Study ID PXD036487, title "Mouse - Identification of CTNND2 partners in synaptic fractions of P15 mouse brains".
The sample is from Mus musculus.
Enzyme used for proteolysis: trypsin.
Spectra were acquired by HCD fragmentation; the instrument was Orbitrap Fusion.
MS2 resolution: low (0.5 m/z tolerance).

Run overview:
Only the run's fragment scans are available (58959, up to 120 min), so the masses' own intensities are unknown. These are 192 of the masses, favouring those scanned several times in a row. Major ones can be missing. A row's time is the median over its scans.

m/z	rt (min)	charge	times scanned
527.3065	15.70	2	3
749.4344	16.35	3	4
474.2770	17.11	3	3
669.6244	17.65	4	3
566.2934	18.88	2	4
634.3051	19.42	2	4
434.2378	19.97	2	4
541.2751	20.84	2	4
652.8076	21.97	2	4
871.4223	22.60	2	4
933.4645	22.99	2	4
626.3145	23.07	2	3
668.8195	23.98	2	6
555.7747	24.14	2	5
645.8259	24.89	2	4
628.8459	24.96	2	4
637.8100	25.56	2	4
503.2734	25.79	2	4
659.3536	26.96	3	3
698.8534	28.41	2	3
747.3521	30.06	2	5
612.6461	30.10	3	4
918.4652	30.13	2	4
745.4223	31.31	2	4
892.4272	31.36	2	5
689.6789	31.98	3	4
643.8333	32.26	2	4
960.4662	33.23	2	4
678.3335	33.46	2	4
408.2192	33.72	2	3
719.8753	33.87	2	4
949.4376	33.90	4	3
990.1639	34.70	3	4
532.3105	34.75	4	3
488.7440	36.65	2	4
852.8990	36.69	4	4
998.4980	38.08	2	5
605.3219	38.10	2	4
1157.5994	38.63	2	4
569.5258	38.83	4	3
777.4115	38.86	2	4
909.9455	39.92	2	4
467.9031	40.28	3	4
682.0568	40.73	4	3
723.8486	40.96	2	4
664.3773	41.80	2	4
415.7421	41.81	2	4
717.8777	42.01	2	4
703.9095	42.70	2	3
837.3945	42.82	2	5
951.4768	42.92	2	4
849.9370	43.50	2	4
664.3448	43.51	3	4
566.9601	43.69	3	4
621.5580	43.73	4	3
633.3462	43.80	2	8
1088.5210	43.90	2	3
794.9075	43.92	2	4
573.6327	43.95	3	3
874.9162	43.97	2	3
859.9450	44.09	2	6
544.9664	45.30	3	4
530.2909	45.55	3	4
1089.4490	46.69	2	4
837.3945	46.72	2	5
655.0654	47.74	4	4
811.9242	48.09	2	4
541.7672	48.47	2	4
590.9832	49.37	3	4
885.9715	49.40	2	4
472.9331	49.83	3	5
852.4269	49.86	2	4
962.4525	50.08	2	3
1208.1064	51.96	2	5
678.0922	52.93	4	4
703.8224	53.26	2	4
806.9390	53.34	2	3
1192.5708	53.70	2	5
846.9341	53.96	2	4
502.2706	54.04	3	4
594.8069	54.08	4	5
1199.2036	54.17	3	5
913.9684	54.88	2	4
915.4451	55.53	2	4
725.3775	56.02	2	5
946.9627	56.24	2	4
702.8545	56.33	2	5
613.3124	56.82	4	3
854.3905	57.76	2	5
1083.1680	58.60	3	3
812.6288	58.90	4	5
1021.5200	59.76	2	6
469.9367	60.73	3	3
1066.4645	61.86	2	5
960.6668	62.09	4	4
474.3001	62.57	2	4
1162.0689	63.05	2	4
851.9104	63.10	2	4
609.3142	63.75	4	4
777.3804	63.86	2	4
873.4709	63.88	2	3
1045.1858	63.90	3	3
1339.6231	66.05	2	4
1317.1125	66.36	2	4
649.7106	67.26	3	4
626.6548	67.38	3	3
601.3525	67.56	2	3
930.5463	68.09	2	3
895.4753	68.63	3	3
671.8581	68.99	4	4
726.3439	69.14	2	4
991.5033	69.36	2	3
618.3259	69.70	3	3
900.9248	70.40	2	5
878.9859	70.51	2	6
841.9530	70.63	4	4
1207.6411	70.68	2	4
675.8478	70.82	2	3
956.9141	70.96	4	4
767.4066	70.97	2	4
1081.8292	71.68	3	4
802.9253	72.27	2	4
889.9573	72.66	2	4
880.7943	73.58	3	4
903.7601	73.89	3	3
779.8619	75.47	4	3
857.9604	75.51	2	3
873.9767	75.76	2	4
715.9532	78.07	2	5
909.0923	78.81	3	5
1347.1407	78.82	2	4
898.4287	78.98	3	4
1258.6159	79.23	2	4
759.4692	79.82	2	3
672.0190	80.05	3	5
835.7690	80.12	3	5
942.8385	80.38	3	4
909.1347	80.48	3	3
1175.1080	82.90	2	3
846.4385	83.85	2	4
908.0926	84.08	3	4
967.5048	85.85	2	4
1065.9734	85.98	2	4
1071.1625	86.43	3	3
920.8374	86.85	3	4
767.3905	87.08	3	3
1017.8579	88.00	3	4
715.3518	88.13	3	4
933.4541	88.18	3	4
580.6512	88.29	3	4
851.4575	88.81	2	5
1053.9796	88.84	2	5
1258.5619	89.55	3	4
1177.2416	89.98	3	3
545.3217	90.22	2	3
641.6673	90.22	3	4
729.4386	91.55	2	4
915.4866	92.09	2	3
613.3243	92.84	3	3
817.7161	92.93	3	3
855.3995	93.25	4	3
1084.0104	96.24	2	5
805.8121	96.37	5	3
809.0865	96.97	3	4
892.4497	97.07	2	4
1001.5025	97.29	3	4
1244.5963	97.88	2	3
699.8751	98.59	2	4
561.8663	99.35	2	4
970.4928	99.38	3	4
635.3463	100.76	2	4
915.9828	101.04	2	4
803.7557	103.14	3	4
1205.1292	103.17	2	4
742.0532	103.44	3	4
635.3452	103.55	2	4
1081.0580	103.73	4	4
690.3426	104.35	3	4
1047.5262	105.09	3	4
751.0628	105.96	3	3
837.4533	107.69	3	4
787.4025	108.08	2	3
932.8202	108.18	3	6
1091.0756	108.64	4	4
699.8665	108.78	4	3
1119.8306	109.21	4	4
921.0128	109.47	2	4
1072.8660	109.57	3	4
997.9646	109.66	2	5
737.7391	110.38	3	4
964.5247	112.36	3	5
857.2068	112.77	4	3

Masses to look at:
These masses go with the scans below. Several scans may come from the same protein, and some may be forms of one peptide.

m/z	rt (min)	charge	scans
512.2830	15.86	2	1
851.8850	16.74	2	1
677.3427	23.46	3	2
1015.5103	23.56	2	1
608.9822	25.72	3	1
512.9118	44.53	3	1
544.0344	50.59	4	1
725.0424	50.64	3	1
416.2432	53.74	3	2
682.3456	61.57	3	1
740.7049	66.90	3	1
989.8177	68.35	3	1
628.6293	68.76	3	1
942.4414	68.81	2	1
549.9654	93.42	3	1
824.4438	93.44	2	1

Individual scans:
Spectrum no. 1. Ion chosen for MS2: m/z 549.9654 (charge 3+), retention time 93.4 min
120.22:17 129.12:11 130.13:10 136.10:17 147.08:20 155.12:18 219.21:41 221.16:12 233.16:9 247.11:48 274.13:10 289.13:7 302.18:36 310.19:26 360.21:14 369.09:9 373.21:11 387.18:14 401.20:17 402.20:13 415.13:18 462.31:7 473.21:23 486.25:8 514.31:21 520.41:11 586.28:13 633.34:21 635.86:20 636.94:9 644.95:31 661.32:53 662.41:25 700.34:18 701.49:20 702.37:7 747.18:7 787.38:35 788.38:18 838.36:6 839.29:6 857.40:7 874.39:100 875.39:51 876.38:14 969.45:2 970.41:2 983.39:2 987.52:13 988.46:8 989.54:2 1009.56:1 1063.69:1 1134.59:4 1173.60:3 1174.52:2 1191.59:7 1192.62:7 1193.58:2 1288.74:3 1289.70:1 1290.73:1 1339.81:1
Call: VFLPGFLSSNLYYK
Confidence in the match: 99%
Competing matches: n/a
Fragment ions: 874.39: y7 | 661.32: b6 | 875.39: y7 M+1 | 247.11: b2 | 219.21: a2 | 787.38: y6 | 644.95: y11²⁺ | 310.19: y2 | 662.41: b6 M+1 | 473.21: y3 | 633.34: a6 | 514.31: b5 | 701.49: y12²⁺ | 147.08: y1 | 635.86: y11-H2O²⁺ | 700.34: y5 | 788.38: y6 M+1 | 120.22: imm F | 136.10: imm Y | 360.21: b3 | 987.52: y8 | 586.28: y4 | 129.12: y1-H2O | 486.25: a5 | 988.46: y8 M+1 | 1191.59: y10 | 857.40: y7-NH3 | 1192.62: y10 M+1 | 1134.59: y9 | 1288.74: y11 | 1173.60: y10-H2O | 969.45: y8-H2O | 1174.52: y10-H2O M+1 | 1289.70: y11 M+1

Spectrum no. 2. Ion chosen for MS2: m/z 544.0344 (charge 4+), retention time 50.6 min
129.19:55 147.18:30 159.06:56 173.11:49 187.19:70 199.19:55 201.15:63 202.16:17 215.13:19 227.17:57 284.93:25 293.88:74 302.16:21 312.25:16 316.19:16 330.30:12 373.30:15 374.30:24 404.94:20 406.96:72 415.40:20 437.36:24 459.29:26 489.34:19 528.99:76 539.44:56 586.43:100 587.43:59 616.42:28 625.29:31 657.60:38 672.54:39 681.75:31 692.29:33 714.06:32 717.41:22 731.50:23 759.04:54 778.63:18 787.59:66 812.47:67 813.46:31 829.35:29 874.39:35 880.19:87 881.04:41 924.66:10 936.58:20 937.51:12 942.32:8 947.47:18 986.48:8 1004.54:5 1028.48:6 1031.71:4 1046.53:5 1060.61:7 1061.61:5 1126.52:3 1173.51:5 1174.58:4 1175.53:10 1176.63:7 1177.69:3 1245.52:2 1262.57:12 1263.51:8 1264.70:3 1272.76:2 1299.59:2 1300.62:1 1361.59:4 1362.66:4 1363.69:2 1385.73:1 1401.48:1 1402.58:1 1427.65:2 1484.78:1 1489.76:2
Call: VSDLGQFIRESEPEPDVKK
Confidence in the match: 99%
Competing matches: n/a
Fragment ions: 586.43: y5 | 880.19: y15²⁺ | 293.88: y5²⁺ | 406.96: y7²⁺ | 187.19: b2 | 812.47: y7 | 787.59: y13²⁺ | 159.06: a2 | 129.19: y1-H2O | 672.54: b12-H2O²⁺ | 657.60: y11²⁺ | 692.29: y18³⁺ | 714.06: y12²⁺ | 813.46: y7 M+1 | 681.75: b12²⁺ | 147.18: y1 | 374.30: y3 | 302.16: b3 | 415.40: b4 | 936.58: y16²⁺ | 489.34: y4 | 778.63: y13-H2O²⁺ | 924.66: y8-NH3 | 1362.66: b12 M+1 | 1361.59: b12

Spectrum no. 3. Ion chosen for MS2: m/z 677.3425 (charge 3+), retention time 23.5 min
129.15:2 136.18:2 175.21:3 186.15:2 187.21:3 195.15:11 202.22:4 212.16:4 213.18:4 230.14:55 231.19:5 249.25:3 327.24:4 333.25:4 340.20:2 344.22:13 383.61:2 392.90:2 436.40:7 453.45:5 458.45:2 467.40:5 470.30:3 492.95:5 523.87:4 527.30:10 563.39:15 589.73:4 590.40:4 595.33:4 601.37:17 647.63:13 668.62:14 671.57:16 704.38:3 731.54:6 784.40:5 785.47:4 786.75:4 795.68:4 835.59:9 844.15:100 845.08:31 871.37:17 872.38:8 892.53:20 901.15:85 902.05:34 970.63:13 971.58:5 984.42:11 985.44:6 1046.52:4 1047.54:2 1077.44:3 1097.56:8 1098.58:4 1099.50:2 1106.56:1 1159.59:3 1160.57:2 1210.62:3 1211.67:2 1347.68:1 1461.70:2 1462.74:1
Call: TQNPQNHLLLSQEGHSAR
Confidence in the match: 99%
Competing matches: n/a
Fragment ions: 844.15: y15²⁺ | 901.15: y16²⁺ | 230.14: b2 | 601.37: y16³⁺ | 871.37: y8 | 671.57: precursor-H2O³⁺ | 563.39: y15³⁺ | 344.22: b3 | 984.42: y9 | 527.30: y5 | 1097.56: y10 | 872.38: y8 M+1 | 436.40: y8²⁺ | 731.54: y13²⁺ | 985.44: y9 M+1 | 492.95: y9²⁺ | 784.40: y7 | 467.40: b8²⁺ | 795.68: y14²⁺ | 1098.58: y10 M+1 | 333.25: y3 | 327.24: b3-NH3 | 523.87: b9²⁺ | 212.16: b2-H2O | 1046.52: b9 | 202.22: a2 | 1210.62: y11 | 470.30: y4 | 175.21: y1 | 1159.59: b10 | 1160.57: b10 M+1 | 1211.67: y11 M+1 | 1047.54: b9 M+1 | 1461.70: y13 | 1347.68: y12 | 1462.74: y13 M+1

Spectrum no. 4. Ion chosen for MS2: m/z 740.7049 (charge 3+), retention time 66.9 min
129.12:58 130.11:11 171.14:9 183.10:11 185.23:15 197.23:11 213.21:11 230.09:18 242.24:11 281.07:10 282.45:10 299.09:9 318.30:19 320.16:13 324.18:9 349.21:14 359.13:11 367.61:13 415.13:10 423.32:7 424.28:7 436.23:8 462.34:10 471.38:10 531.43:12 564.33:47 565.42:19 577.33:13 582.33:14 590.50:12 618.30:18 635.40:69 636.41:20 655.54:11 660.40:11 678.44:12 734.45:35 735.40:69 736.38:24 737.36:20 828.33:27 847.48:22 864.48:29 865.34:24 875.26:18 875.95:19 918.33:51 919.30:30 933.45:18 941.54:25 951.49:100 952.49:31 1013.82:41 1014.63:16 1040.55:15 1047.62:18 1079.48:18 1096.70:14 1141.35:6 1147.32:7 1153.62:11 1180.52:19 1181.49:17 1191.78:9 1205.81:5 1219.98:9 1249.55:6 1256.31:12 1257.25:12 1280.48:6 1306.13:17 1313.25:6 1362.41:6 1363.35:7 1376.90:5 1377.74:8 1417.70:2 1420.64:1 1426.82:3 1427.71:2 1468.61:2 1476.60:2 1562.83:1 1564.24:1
Call: LGDSSSAPLLVTQSEGTDLSSR
Confidence in the match: 99%
Competing matches: n/a
Fragment ions: 951.49: y9 | 635.40: b13²⁺ | 735.40: y7 | 952.49: y9 M+1 | 864.48: y8 | 828.33: b9 or y16-H2O²⁺ | 941.54: b10 | 736.38: y7 M+1 | 847.48: y8-NH3 | 1180.52: y11 | 933.45: y9-H2O | 618.30: b7 | 1079.48: y10 | 1181.49: y11 M+1 | 1040.55: b11 | 349.21: y3 | 577.33: y5 | 678.44: y6 | 660.40: y6-H2O | 462.34: y4 | 171.14: b2

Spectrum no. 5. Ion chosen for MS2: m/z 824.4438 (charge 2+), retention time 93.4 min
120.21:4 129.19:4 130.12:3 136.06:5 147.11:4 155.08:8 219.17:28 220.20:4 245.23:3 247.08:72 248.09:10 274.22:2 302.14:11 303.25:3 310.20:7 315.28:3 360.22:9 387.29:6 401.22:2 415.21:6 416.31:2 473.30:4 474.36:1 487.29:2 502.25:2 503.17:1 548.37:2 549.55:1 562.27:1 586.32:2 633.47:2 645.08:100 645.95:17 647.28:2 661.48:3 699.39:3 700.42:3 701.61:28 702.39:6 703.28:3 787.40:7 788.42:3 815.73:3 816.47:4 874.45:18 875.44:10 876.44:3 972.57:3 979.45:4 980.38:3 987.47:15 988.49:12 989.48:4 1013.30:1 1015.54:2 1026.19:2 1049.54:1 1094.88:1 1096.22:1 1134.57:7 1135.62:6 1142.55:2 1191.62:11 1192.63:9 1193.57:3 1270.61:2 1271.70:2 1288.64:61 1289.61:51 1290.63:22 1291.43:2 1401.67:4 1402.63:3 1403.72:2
The same neutral mass as scan 1, at another charge and at about the same time. The peaks in common include scan 1's y6, y7, y8, y9, y10, y11, y11²⁺ and y12²⁺.
Call: VFLPGFLSSNLYYK
Confidence in the match: 99%
Competing matches: n/a
Fragment ions: 645.08: y11²⁺ | 247.08: b2 | 1288.64: y11 | 1289.61: y11 M+1 | 219.17: a2 | 701.61: y12²⁺ | 874.45: y7 | 987.47: y8 | 988.49: y8 M+1 | 1191.62: y10 | 875.44: y7 M+1 | 1192.63: y10 M+1 | 360.22: b3 | 310.20: y2 | 1134.57: y9 | 787.40: y6 | 1135.62: y9 M+1 | 136.06: imm Y | 120.21: imm F | 473.30: y3 | 147.11: y1 | 1401.67: y12 | 129.19: y1-H2O | 788.42: y6 M+1 | 1402.63: y12 M+1 | 700.42: y5 | 661.48: b6 | 633.47: a6 | 1271.70: y11-NH3 | 586.32: y4 | 1270.61: y11-H2O | 474.36: y3 M+1

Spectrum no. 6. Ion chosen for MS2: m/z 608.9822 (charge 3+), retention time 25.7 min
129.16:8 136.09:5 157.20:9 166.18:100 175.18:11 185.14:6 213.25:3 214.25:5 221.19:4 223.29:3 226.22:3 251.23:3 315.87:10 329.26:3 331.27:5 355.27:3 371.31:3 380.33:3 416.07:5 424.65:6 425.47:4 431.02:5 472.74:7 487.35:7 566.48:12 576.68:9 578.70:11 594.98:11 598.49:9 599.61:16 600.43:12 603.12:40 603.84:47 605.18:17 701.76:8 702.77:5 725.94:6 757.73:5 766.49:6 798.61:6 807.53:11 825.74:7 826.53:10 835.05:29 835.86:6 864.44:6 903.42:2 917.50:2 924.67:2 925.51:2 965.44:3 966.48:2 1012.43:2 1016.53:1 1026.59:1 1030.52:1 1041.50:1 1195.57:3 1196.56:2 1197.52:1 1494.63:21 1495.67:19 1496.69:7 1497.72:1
Call: RHETPASSVTEALDRR
Confidence in the match: 99%
Competing matches: n/a
Fragment ions: 166.18: y2²⁺ | 835.05: y15²⁺ | 1494.63: b14 | 1495.67: b14 M+1 | 175.18: y1 | 315.87: y5²⁺ | 157.20: y1-H2O | 598.49: b11²⁺ | 701.76: y13²⁺ | 129.16: a1 | 766.49: y14²⁺ | 431.02: y7²⁺ | 331.27: y2 | 1195.57: b11 | 380.33: y6²⁺ | 965.44: b9 | 1196.56: b11 M+1

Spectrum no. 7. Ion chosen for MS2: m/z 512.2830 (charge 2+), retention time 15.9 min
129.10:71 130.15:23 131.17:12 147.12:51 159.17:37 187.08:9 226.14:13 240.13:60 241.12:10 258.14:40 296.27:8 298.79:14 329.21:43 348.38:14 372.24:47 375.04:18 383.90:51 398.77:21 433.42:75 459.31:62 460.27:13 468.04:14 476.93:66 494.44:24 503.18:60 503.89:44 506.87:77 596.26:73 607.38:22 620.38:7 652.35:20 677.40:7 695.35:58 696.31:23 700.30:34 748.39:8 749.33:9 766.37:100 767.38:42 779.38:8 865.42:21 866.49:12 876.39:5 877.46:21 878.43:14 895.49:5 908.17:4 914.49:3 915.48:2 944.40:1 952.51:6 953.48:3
Call: ASVAVHSPQK
Confidence in the match: 99%
Competing matches: n/a
Fragment ions: 766.37: y7 | 433.42: y8²⁺ | 596.26: y5 | 129.10: y1-H2O | 476.93: y9²⁺ | 459.31: y4 | 503.18: precursor-H2O²⁺ | 240.13: b3-H2O | 695.35: y6 | 383.90: y7²⁺ | 147.12: y1 | 372.24: y3 | 329.21: b4 | 767.38: y7 M+1 | 258.14: b3 | 159.17: b2 | 696.31: y6 M+1 | 877.46: b9 | 865.42: y8 | 652.35: b7 | 348.38: y6²⁺ | 298.79: y5²⁺ | 878.43: b9 M+1 | 460.27: y4 M+1 | 866.49: y8 M+1 | 749.33: b8 | 748.39: y7-H2O | 677.40: y6-H2O | 952.51: y9 | 953.48: y9 M+1

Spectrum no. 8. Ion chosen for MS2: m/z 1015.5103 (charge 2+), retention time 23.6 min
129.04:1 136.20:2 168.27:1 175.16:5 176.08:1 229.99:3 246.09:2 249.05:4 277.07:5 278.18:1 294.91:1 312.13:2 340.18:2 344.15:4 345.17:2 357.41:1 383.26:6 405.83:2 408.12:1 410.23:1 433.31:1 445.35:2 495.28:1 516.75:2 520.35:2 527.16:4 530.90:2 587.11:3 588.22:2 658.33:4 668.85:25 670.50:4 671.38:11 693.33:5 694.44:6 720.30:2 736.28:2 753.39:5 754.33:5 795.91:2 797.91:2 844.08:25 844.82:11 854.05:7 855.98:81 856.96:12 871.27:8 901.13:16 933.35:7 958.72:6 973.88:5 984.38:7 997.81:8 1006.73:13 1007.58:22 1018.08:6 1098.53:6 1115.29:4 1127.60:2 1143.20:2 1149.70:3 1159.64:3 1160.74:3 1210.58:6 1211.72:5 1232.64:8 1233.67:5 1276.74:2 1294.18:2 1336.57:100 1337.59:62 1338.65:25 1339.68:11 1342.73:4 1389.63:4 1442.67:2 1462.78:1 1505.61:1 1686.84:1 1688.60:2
Same neutral mass as scan 3, at another charge and at about the same time. Recurring here: scan 3's b10, y1, y5, y8, y9, y11, y15²⁺ and y16²⁺.
Call: TQNPQNHLLLSQEGHSAR
Confidence in the match: 90%
Competing matches: n/a
Fragment ions: 844.08: y15²⁺ | 901.13: y16²⁺ | 1006.73: precursor-H2O²⁺ | 871.27: y8 | 984.38: y9 | 933.35: b8 | 1210.58: y11 | 175.16: y1 | 1211.72: y11 M+1 | 527.16: y5 | 344.15: b3 | 229.99: b2 | 1159.64: b10 | 1160.74: b10 M+1 | 246.09: y2

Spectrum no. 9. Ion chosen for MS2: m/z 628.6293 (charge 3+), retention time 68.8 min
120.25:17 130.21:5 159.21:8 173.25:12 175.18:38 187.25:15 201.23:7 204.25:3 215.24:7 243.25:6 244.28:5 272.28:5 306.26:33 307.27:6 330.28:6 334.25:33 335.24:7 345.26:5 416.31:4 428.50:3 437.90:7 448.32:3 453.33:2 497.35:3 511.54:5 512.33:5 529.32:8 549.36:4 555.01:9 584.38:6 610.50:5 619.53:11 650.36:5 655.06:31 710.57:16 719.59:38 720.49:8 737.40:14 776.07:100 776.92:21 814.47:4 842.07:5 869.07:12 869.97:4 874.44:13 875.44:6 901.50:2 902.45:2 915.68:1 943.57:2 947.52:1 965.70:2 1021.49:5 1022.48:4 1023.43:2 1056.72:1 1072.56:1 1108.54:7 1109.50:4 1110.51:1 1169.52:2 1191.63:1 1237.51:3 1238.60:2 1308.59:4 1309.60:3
Call: FWLEAESFHSTTWSR
Confidence in the match: 99%
Competing matches: n/a
Fragment ions: 776.07: y13²⁺ | 175.18: y1 | 719.59: y12²⁺ | 334.25: b2 | 306.26: a2 | 655.06: y11²⁺ | 120.25: imm F | 710.57: y12-H2O²⁺ or b12-NH3²⁺ | 737.40: y6 | 874.44: y7 | 869.07: y14²⁺ | 619.53: y10²⁺ | 555.01: y9²⁺ | 159.21: imm W | 437.90: y7²⁺ | 1108.54: y9 | 875.44: y7 M+1 | 650.36: y5 | 1021.49: y8 | 549.36: y4 | 1109.50: y9 M+1 | 1308.59: y11 | 1022.48: y8 M+1 | 448.32: y3 | 1309.60: y11 M+1 | 1237.51: y10 | 1238.60: y10 M+1

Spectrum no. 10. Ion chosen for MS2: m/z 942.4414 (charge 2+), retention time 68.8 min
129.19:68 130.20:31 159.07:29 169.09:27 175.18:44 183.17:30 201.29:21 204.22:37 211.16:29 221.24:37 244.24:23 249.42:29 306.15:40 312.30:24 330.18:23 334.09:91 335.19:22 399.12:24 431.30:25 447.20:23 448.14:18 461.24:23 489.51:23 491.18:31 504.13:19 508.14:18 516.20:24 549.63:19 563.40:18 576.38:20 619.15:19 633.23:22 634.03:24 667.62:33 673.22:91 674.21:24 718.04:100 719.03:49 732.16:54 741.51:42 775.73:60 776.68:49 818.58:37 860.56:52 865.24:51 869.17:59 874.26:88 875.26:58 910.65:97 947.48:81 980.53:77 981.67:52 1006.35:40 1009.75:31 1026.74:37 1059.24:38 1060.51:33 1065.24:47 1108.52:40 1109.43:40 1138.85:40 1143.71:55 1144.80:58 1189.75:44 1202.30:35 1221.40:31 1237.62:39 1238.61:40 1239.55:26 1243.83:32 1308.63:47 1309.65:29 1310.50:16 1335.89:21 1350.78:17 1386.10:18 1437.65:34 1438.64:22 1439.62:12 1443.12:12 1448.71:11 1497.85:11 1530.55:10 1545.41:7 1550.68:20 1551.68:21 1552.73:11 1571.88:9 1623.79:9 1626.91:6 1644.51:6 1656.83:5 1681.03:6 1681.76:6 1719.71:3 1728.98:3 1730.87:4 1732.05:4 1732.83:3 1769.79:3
Same neutral mass as scan 9, at another charge and at about the same time. Recurring here: that scan's b2, y1, y7, y9, y10, y11 and y14²⁺.
Call: FWLEAESFHSTTWSR
Confidence in the match: 99%
Competing matches: n/a
Fragment ions: 334.09: b2 | 874.26: y7 | 869.17: y14²⁺ | 875.26: y7 M+1 | 1308.63: y11 | 175.18: y1 | 1108.52: y9 | 306.15: a2 | 1237.62: y10 | 1437.65: y12 | 159.07: imm W | 1309.65: y11 M+1 | 431.30: y3-NH3 | 447.20: b3 | 244.24: y2-H2O | 633.23: y5-NH3 | 1438.64: y12 M+1 | 1551.68: y13 M+1 | 576.38: b4 | 1550.68: y13 | 1681.76: a14 | 1719.71: y14-NH3

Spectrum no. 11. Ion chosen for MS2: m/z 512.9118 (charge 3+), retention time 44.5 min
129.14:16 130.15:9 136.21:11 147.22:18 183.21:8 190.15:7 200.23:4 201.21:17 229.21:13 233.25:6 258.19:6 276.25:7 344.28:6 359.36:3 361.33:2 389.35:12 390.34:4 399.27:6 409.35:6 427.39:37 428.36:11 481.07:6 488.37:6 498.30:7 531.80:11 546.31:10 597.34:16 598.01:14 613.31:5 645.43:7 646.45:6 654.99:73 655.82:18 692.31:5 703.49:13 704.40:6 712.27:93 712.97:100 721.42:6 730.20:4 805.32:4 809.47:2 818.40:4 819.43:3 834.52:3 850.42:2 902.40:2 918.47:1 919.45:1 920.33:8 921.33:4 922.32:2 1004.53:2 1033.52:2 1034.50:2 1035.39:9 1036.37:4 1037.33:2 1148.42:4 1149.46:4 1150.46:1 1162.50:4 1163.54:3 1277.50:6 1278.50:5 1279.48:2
Call: IDDMSSRIDDLEK
Confidence in the match: 99%
Competing matches: n/a
Fragment ions: 712.27: y12²⁺ | 654.99: y11²⁺ | 147.22: y1 | 201.21: a2 | 597.34: y10²⁺ | 129.14: y1-H2O | 229.21: b2 | 703.49: y12-H2O²⁺ | 389.35: y3 | 531.80: y9²⁺ | 276.25: y2 | 488.37: y8²⁺ | 344.28: b3 | 258.19: y2-H2O | 805.32: b7 | 1148.42: b10 | 390.34: y3 M+1 | 1033.52: b9 | 1034.50: b9 M+1 | 918.47: b8

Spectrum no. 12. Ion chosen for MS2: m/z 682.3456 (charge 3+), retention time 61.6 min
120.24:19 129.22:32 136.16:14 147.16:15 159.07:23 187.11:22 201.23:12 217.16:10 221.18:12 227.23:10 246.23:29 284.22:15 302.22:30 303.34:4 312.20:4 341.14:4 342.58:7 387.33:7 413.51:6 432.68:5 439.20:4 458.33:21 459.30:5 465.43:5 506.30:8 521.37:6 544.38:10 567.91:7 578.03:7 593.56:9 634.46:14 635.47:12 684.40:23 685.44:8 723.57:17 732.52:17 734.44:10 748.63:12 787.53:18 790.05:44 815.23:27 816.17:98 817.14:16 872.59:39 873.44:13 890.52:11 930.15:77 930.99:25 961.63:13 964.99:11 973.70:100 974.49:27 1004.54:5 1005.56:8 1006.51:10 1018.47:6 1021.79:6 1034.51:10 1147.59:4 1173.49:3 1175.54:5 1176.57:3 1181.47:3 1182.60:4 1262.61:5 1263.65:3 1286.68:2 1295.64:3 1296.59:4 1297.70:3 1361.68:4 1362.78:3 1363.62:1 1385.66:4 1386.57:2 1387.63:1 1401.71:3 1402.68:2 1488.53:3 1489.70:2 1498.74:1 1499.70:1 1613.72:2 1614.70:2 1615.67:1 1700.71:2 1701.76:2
Compared with scan 2, this peptide measures about 128.09 Da lighter. Recurring here: scan 2's b2, b3, b12 and y1. Moved by the same mass, divided by the ion's charge: that scan's y3 to 246.23 (y2 here), y5 to 458.33 (y4 here), y7 to 684.40 (y6 here), y11²⁺ to 593.56 (y10²⁺ here), y13²⁺ to 723.57 (y12²⁺ here).
Call: VSDLGQFIRESEPEPDVK
Confidence in the match: 99%
Competing matches: n/a
Fragment ions: 973.70: y17²⁺ | 816.17: y14²⁺ | 930.15: y16²⁺ | 872.59: y15²⁺ | 129.22: y1-H2O | 302.22: b3 | 246.23: y2 | 159.07: a2 | 684.40: y6 | 187.11: b2 | 458.33: y4 | 120.24: imm F | 787.53: y13²⁺ | 723.57: y12²⁺ | 284.22: b3-H2O | 147.16: y1 | 544.38: y14³⁺ | 593.56: y10²⁺ | 685.44: y6 M+1 | 506.30: y9-H2O²⁺ | 387.33: a4 | 459.30: y4 M+1 | 1361.68: b12 | 1362.78: b12 M+1

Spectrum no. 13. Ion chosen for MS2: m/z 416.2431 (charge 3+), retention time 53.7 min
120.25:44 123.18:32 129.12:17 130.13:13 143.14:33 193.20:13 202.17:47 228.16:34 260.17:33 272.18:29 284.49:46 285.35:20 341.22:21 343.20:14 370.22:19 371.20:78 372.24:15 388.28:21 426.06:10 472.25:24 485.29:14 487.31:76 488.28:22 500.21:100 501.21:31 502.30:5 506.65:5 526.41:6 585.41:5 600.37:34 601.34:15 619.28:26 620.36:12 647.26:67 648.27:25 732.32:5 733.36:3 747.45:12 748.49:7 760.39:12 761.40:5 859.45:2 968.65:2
Call: RDVEFLVQLK
Confidence in the match: 99%
Competing matches: n/a
Fragment ions: 500.21: b4 | 371.20: b3 | 487.31: y4 | 647.26: b5 | 120.25: imm F | 600.37: y5 | 260.17: y2 | 501.21: b4 M+1 | 272.18: b2 | 648.27: b5 M+1 | 472.25: a4 | 388.28: y3 | 370.22: y3-H2O | 129.12: a1 or y1-H2O | 372.24: b3 M+1 | 601.34: y5 M+1 | 343.20: a3 | 485.29: b8-H2O²⁺ | 760.39: b6 | 747.45: y6 | 748.49: y6 M+1 | 761.40: b6 M+1 | 859.45: b7

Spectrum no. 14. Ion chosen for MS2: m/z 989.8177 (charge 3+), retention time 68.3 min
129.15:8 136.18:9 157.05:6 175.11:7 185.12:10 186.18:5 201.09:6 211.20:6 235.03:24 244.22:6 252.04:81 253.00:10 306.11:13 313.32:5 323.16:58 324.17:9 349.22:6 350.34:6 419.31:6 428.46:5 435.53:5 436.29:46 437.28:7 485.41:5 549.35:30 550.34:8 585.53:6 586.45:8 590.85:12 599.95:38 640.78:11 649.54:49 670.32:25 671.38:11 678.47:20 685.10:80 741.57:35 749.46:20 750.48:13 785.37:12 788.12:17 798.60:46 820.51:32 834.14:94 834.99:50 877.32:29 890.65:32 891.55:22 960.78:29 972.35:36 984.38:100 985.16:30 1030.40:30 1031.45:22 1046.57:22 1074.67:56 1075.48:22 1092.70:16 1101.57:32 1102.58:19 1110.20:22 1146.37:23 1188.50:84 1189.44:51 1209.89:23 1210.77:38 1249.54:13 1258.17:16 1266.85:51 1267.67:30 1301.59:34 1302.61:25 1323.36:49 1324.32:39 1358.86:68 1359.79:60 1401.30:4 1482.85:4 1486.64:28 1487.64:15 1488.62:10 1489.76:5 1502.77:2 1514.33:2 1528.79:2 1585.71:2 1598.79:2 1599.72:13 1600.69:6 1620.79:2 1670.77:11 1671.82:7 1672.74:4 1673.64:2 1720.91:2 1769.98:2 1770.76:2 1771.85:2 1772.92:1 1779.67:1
Call: NHALLEAAGPSHVAINAISANMDSFSSSR
Confidence in the match: 99%
Competing matches: n/a
Fragment ions: 834.14: b17²⁺ | 1188.50: y11 | 252.04: b2 | 685.10: b14²⁺ | 1358.86: y27²⁺ | 323.16: b3 | 1074.67: y21²⁺ | 1189.44: y11 M+1 | 1266.85: b25²⁺ or y25²⁺ | 649.54: b13²⁺ | 1323.36: y26²⁺ | 436.29: y4 or b4 | 798.60: b16²⁺ | 599.95: b12²⁺ | 741.57: b15²⁺ | 1301.59: y12 | 1101.57: y10 | 890.65: b18²⁺ | 820.51: b8 | 549.35: b5 | 1030.40: y9 | 960.78: b20-H2O²⁺ | 1486.64: y14 | 670.32: y6 | 1302.61: y12 M+1 | 235.03: b2-NH3 | 1209.89: y24²⁺ | 1110.20: y22²⁺ | 1031.45: y9 M+1 | 678.47: b6 | 749.46: b7 | 1102.58: y10 M+1 | 1487.64: y14 M+1 | 1599.72: y15 | 306.11: b3-NH3 | 785.37: y7 | 1670.77: y16 | 671.38: y6 M+1 | 550.34: b5 M+1 | 1671.82: y16 M+1 | 175.11: y1 | 244.22: y2-H2O | 157.05: y1-H2O | 1600.69: y15 M+1 | 349.22: y3 | 1769.98: y17

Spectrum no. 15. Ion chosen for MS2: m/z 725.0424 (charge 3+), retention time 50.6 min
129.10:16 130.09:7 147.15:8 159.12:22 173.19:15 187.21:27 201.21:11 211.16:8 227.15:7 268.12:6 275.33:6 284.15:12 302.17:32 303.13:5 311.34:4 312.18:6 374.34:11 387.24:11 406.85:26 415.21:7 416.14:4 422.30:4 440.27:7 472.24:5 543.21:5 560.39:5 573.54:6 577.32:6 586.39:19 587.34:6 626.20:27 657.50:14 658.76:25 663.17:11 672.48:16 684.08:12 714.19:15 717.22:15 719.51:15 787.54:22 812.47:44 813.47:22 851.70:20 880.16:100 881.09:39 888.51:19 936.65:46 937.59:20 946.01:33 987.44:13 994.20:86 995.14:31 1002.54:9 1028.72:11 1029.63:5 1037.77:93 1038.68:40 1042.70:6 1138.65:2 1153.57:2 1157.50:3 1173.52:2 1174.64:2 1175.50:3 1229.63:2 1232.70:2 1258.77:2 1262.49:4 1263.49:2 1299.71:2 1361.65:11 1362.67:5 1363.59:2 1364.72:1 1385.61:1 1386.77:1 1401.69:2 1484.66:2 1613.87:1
Same neutral mass as scan 2, in a different charge state and at about the same time. Shared peaks include scan 2's y5, y7, y7²⁺, y11²⁺, y12²⁺, y13²⁺, y15²⁺ and y16²⁺.
Call: VSDLGQFIRESEPEPDVKK
Confidence in the match: 99%
Competing matches: n/a
Fragment ions: 880.16: y15²⁺ | 1037.77: y18²⁺ | 994.20: y17²⁺ | 936.65: y16²⁺ | 812.47: y7 | 302.17: b3 | 187.21: b2 | 406.85: y7²⁺ | 813.47: y7 M+1 | 787.54: y13²⁺ | 159.12: a2 | 851.70: y14²⁺ | 586.39: y5 | 129.10: y1-H2O | 672.48: b12-H2O²⁺ | 714.19: y12²⁺ | 657.50: y11²⁺ | 284.15: b3-H2O | 1028.72: y9 or y18-H2O²⁺ | 374.34: y3 | 663.17: y17³⁺ | 1361.65: b12 | 147.15: y1 | 415.21: b4 | 587.34: y5 M+1 | 573.54: b10²⁺ | 275.33: y2 | 1362.67: b12 M+1 | 472.24: b5 | 1157.50: y10 | 1232.70: b11

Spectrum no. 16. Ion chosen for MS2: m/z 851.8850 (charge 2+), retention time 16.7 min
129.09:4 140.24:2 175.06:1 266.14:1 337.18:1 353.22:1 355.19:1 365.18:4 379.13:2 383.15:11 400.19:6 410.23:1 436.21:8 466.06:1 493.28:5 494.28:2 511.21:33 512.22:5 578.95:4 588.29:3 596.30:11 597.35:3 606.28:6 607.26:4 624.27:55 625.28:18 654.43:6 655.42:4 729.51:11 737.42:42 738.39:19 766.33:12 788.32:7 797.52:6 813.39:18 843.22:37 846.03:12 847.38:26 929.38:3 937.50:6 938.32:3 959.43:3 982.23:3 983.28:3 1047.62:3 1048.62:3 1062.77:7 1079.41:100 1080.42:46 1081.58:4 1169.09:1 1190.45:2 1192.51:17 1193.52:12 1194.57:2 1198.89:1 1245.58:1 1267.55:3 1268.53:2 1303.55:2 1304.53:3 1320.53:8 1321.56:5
Call: TGSHQIPTDSQDSSSR
Confidence in the match: 99%
Competing matches: n/a
Fragment ions: 1079.41: y10 | 624.27: b6 | 1080.42: y10 M+1 | 843.22: precursor-H2O²⁺ | 511.21: b5 | 625.28: b6 M+1 | 1192.51: y11 | 766.33: y7 | 1193.52: y11 M+1 | 383.15: b4 | 596.30: a6 | 729.51: y13²⁺ | 1320.53: y12 | 436.21: y4 | 937.50: b9 | 606.28: b6-H2O | 493.28: b5-H2O | 512.22: b5 M+1 | 1321.56: y12 M+1 | 365.18: b4-H2O | 938.32: b9 M+1 | 1267.55: b12 | 1303.55: y12-NH3 | 1268.53: b12 M+1 | 175.06: y1

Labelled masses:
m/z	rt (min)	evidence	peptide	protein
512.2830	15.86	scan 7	ASVAVHSPQK	Akap10
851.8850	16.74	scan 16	TGSHQIPTDSQDSSSR	Akap10
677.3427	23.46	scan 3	TQNPQNHLLLSQEGHSAR	Akap10
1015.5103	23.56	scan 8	TQNPQNHLLLSQEGHSAR	Akap10
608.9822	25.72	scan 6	RHETPASSVTEALDRR	Akap10
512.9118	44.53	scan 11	IDDMSSRIDDLEK	Hsbp1
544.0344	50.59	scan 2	VSDLGQFIRESEPEPDVKK	Akap10
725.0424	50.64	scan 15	VSDLGQFIRESEPEPDVKK	Akap10
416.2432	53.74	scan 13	RDVEFLVQLK	Pip4k2c
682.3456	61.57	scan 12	VSDLGQFIRESEPEPDVK	Akap10
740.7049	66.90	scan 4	LGDSSSAPLLVTQSEGTDLSSR	Akap10
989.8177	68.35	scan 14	NHALLEAAGPSHVAINAISANMDSFSSSR	Akap10
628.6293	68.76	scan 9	FWLEAESFHSTTWSR	Akap10
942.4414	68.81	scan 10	FWLEAESFHSTTWSR	Akap10
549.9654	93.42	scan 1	VFLPGFLSSNLYYK	Akap10
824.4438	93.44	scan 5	VFLPGFLSSNLYYK	Akap10

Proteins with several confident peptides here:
- Scans 1, 2, 3, 4, 5, 6, 7, 8, 9, 10, 12, 14, 15 and 16: 10 peptides of A-kinase anchor protein 10, mitochondrial (Akap10, O88845). These scans cover residues 46-55, 59-87, 154-168, 191-246, 255-270, 490-503 and 591-609 of its 662 residues.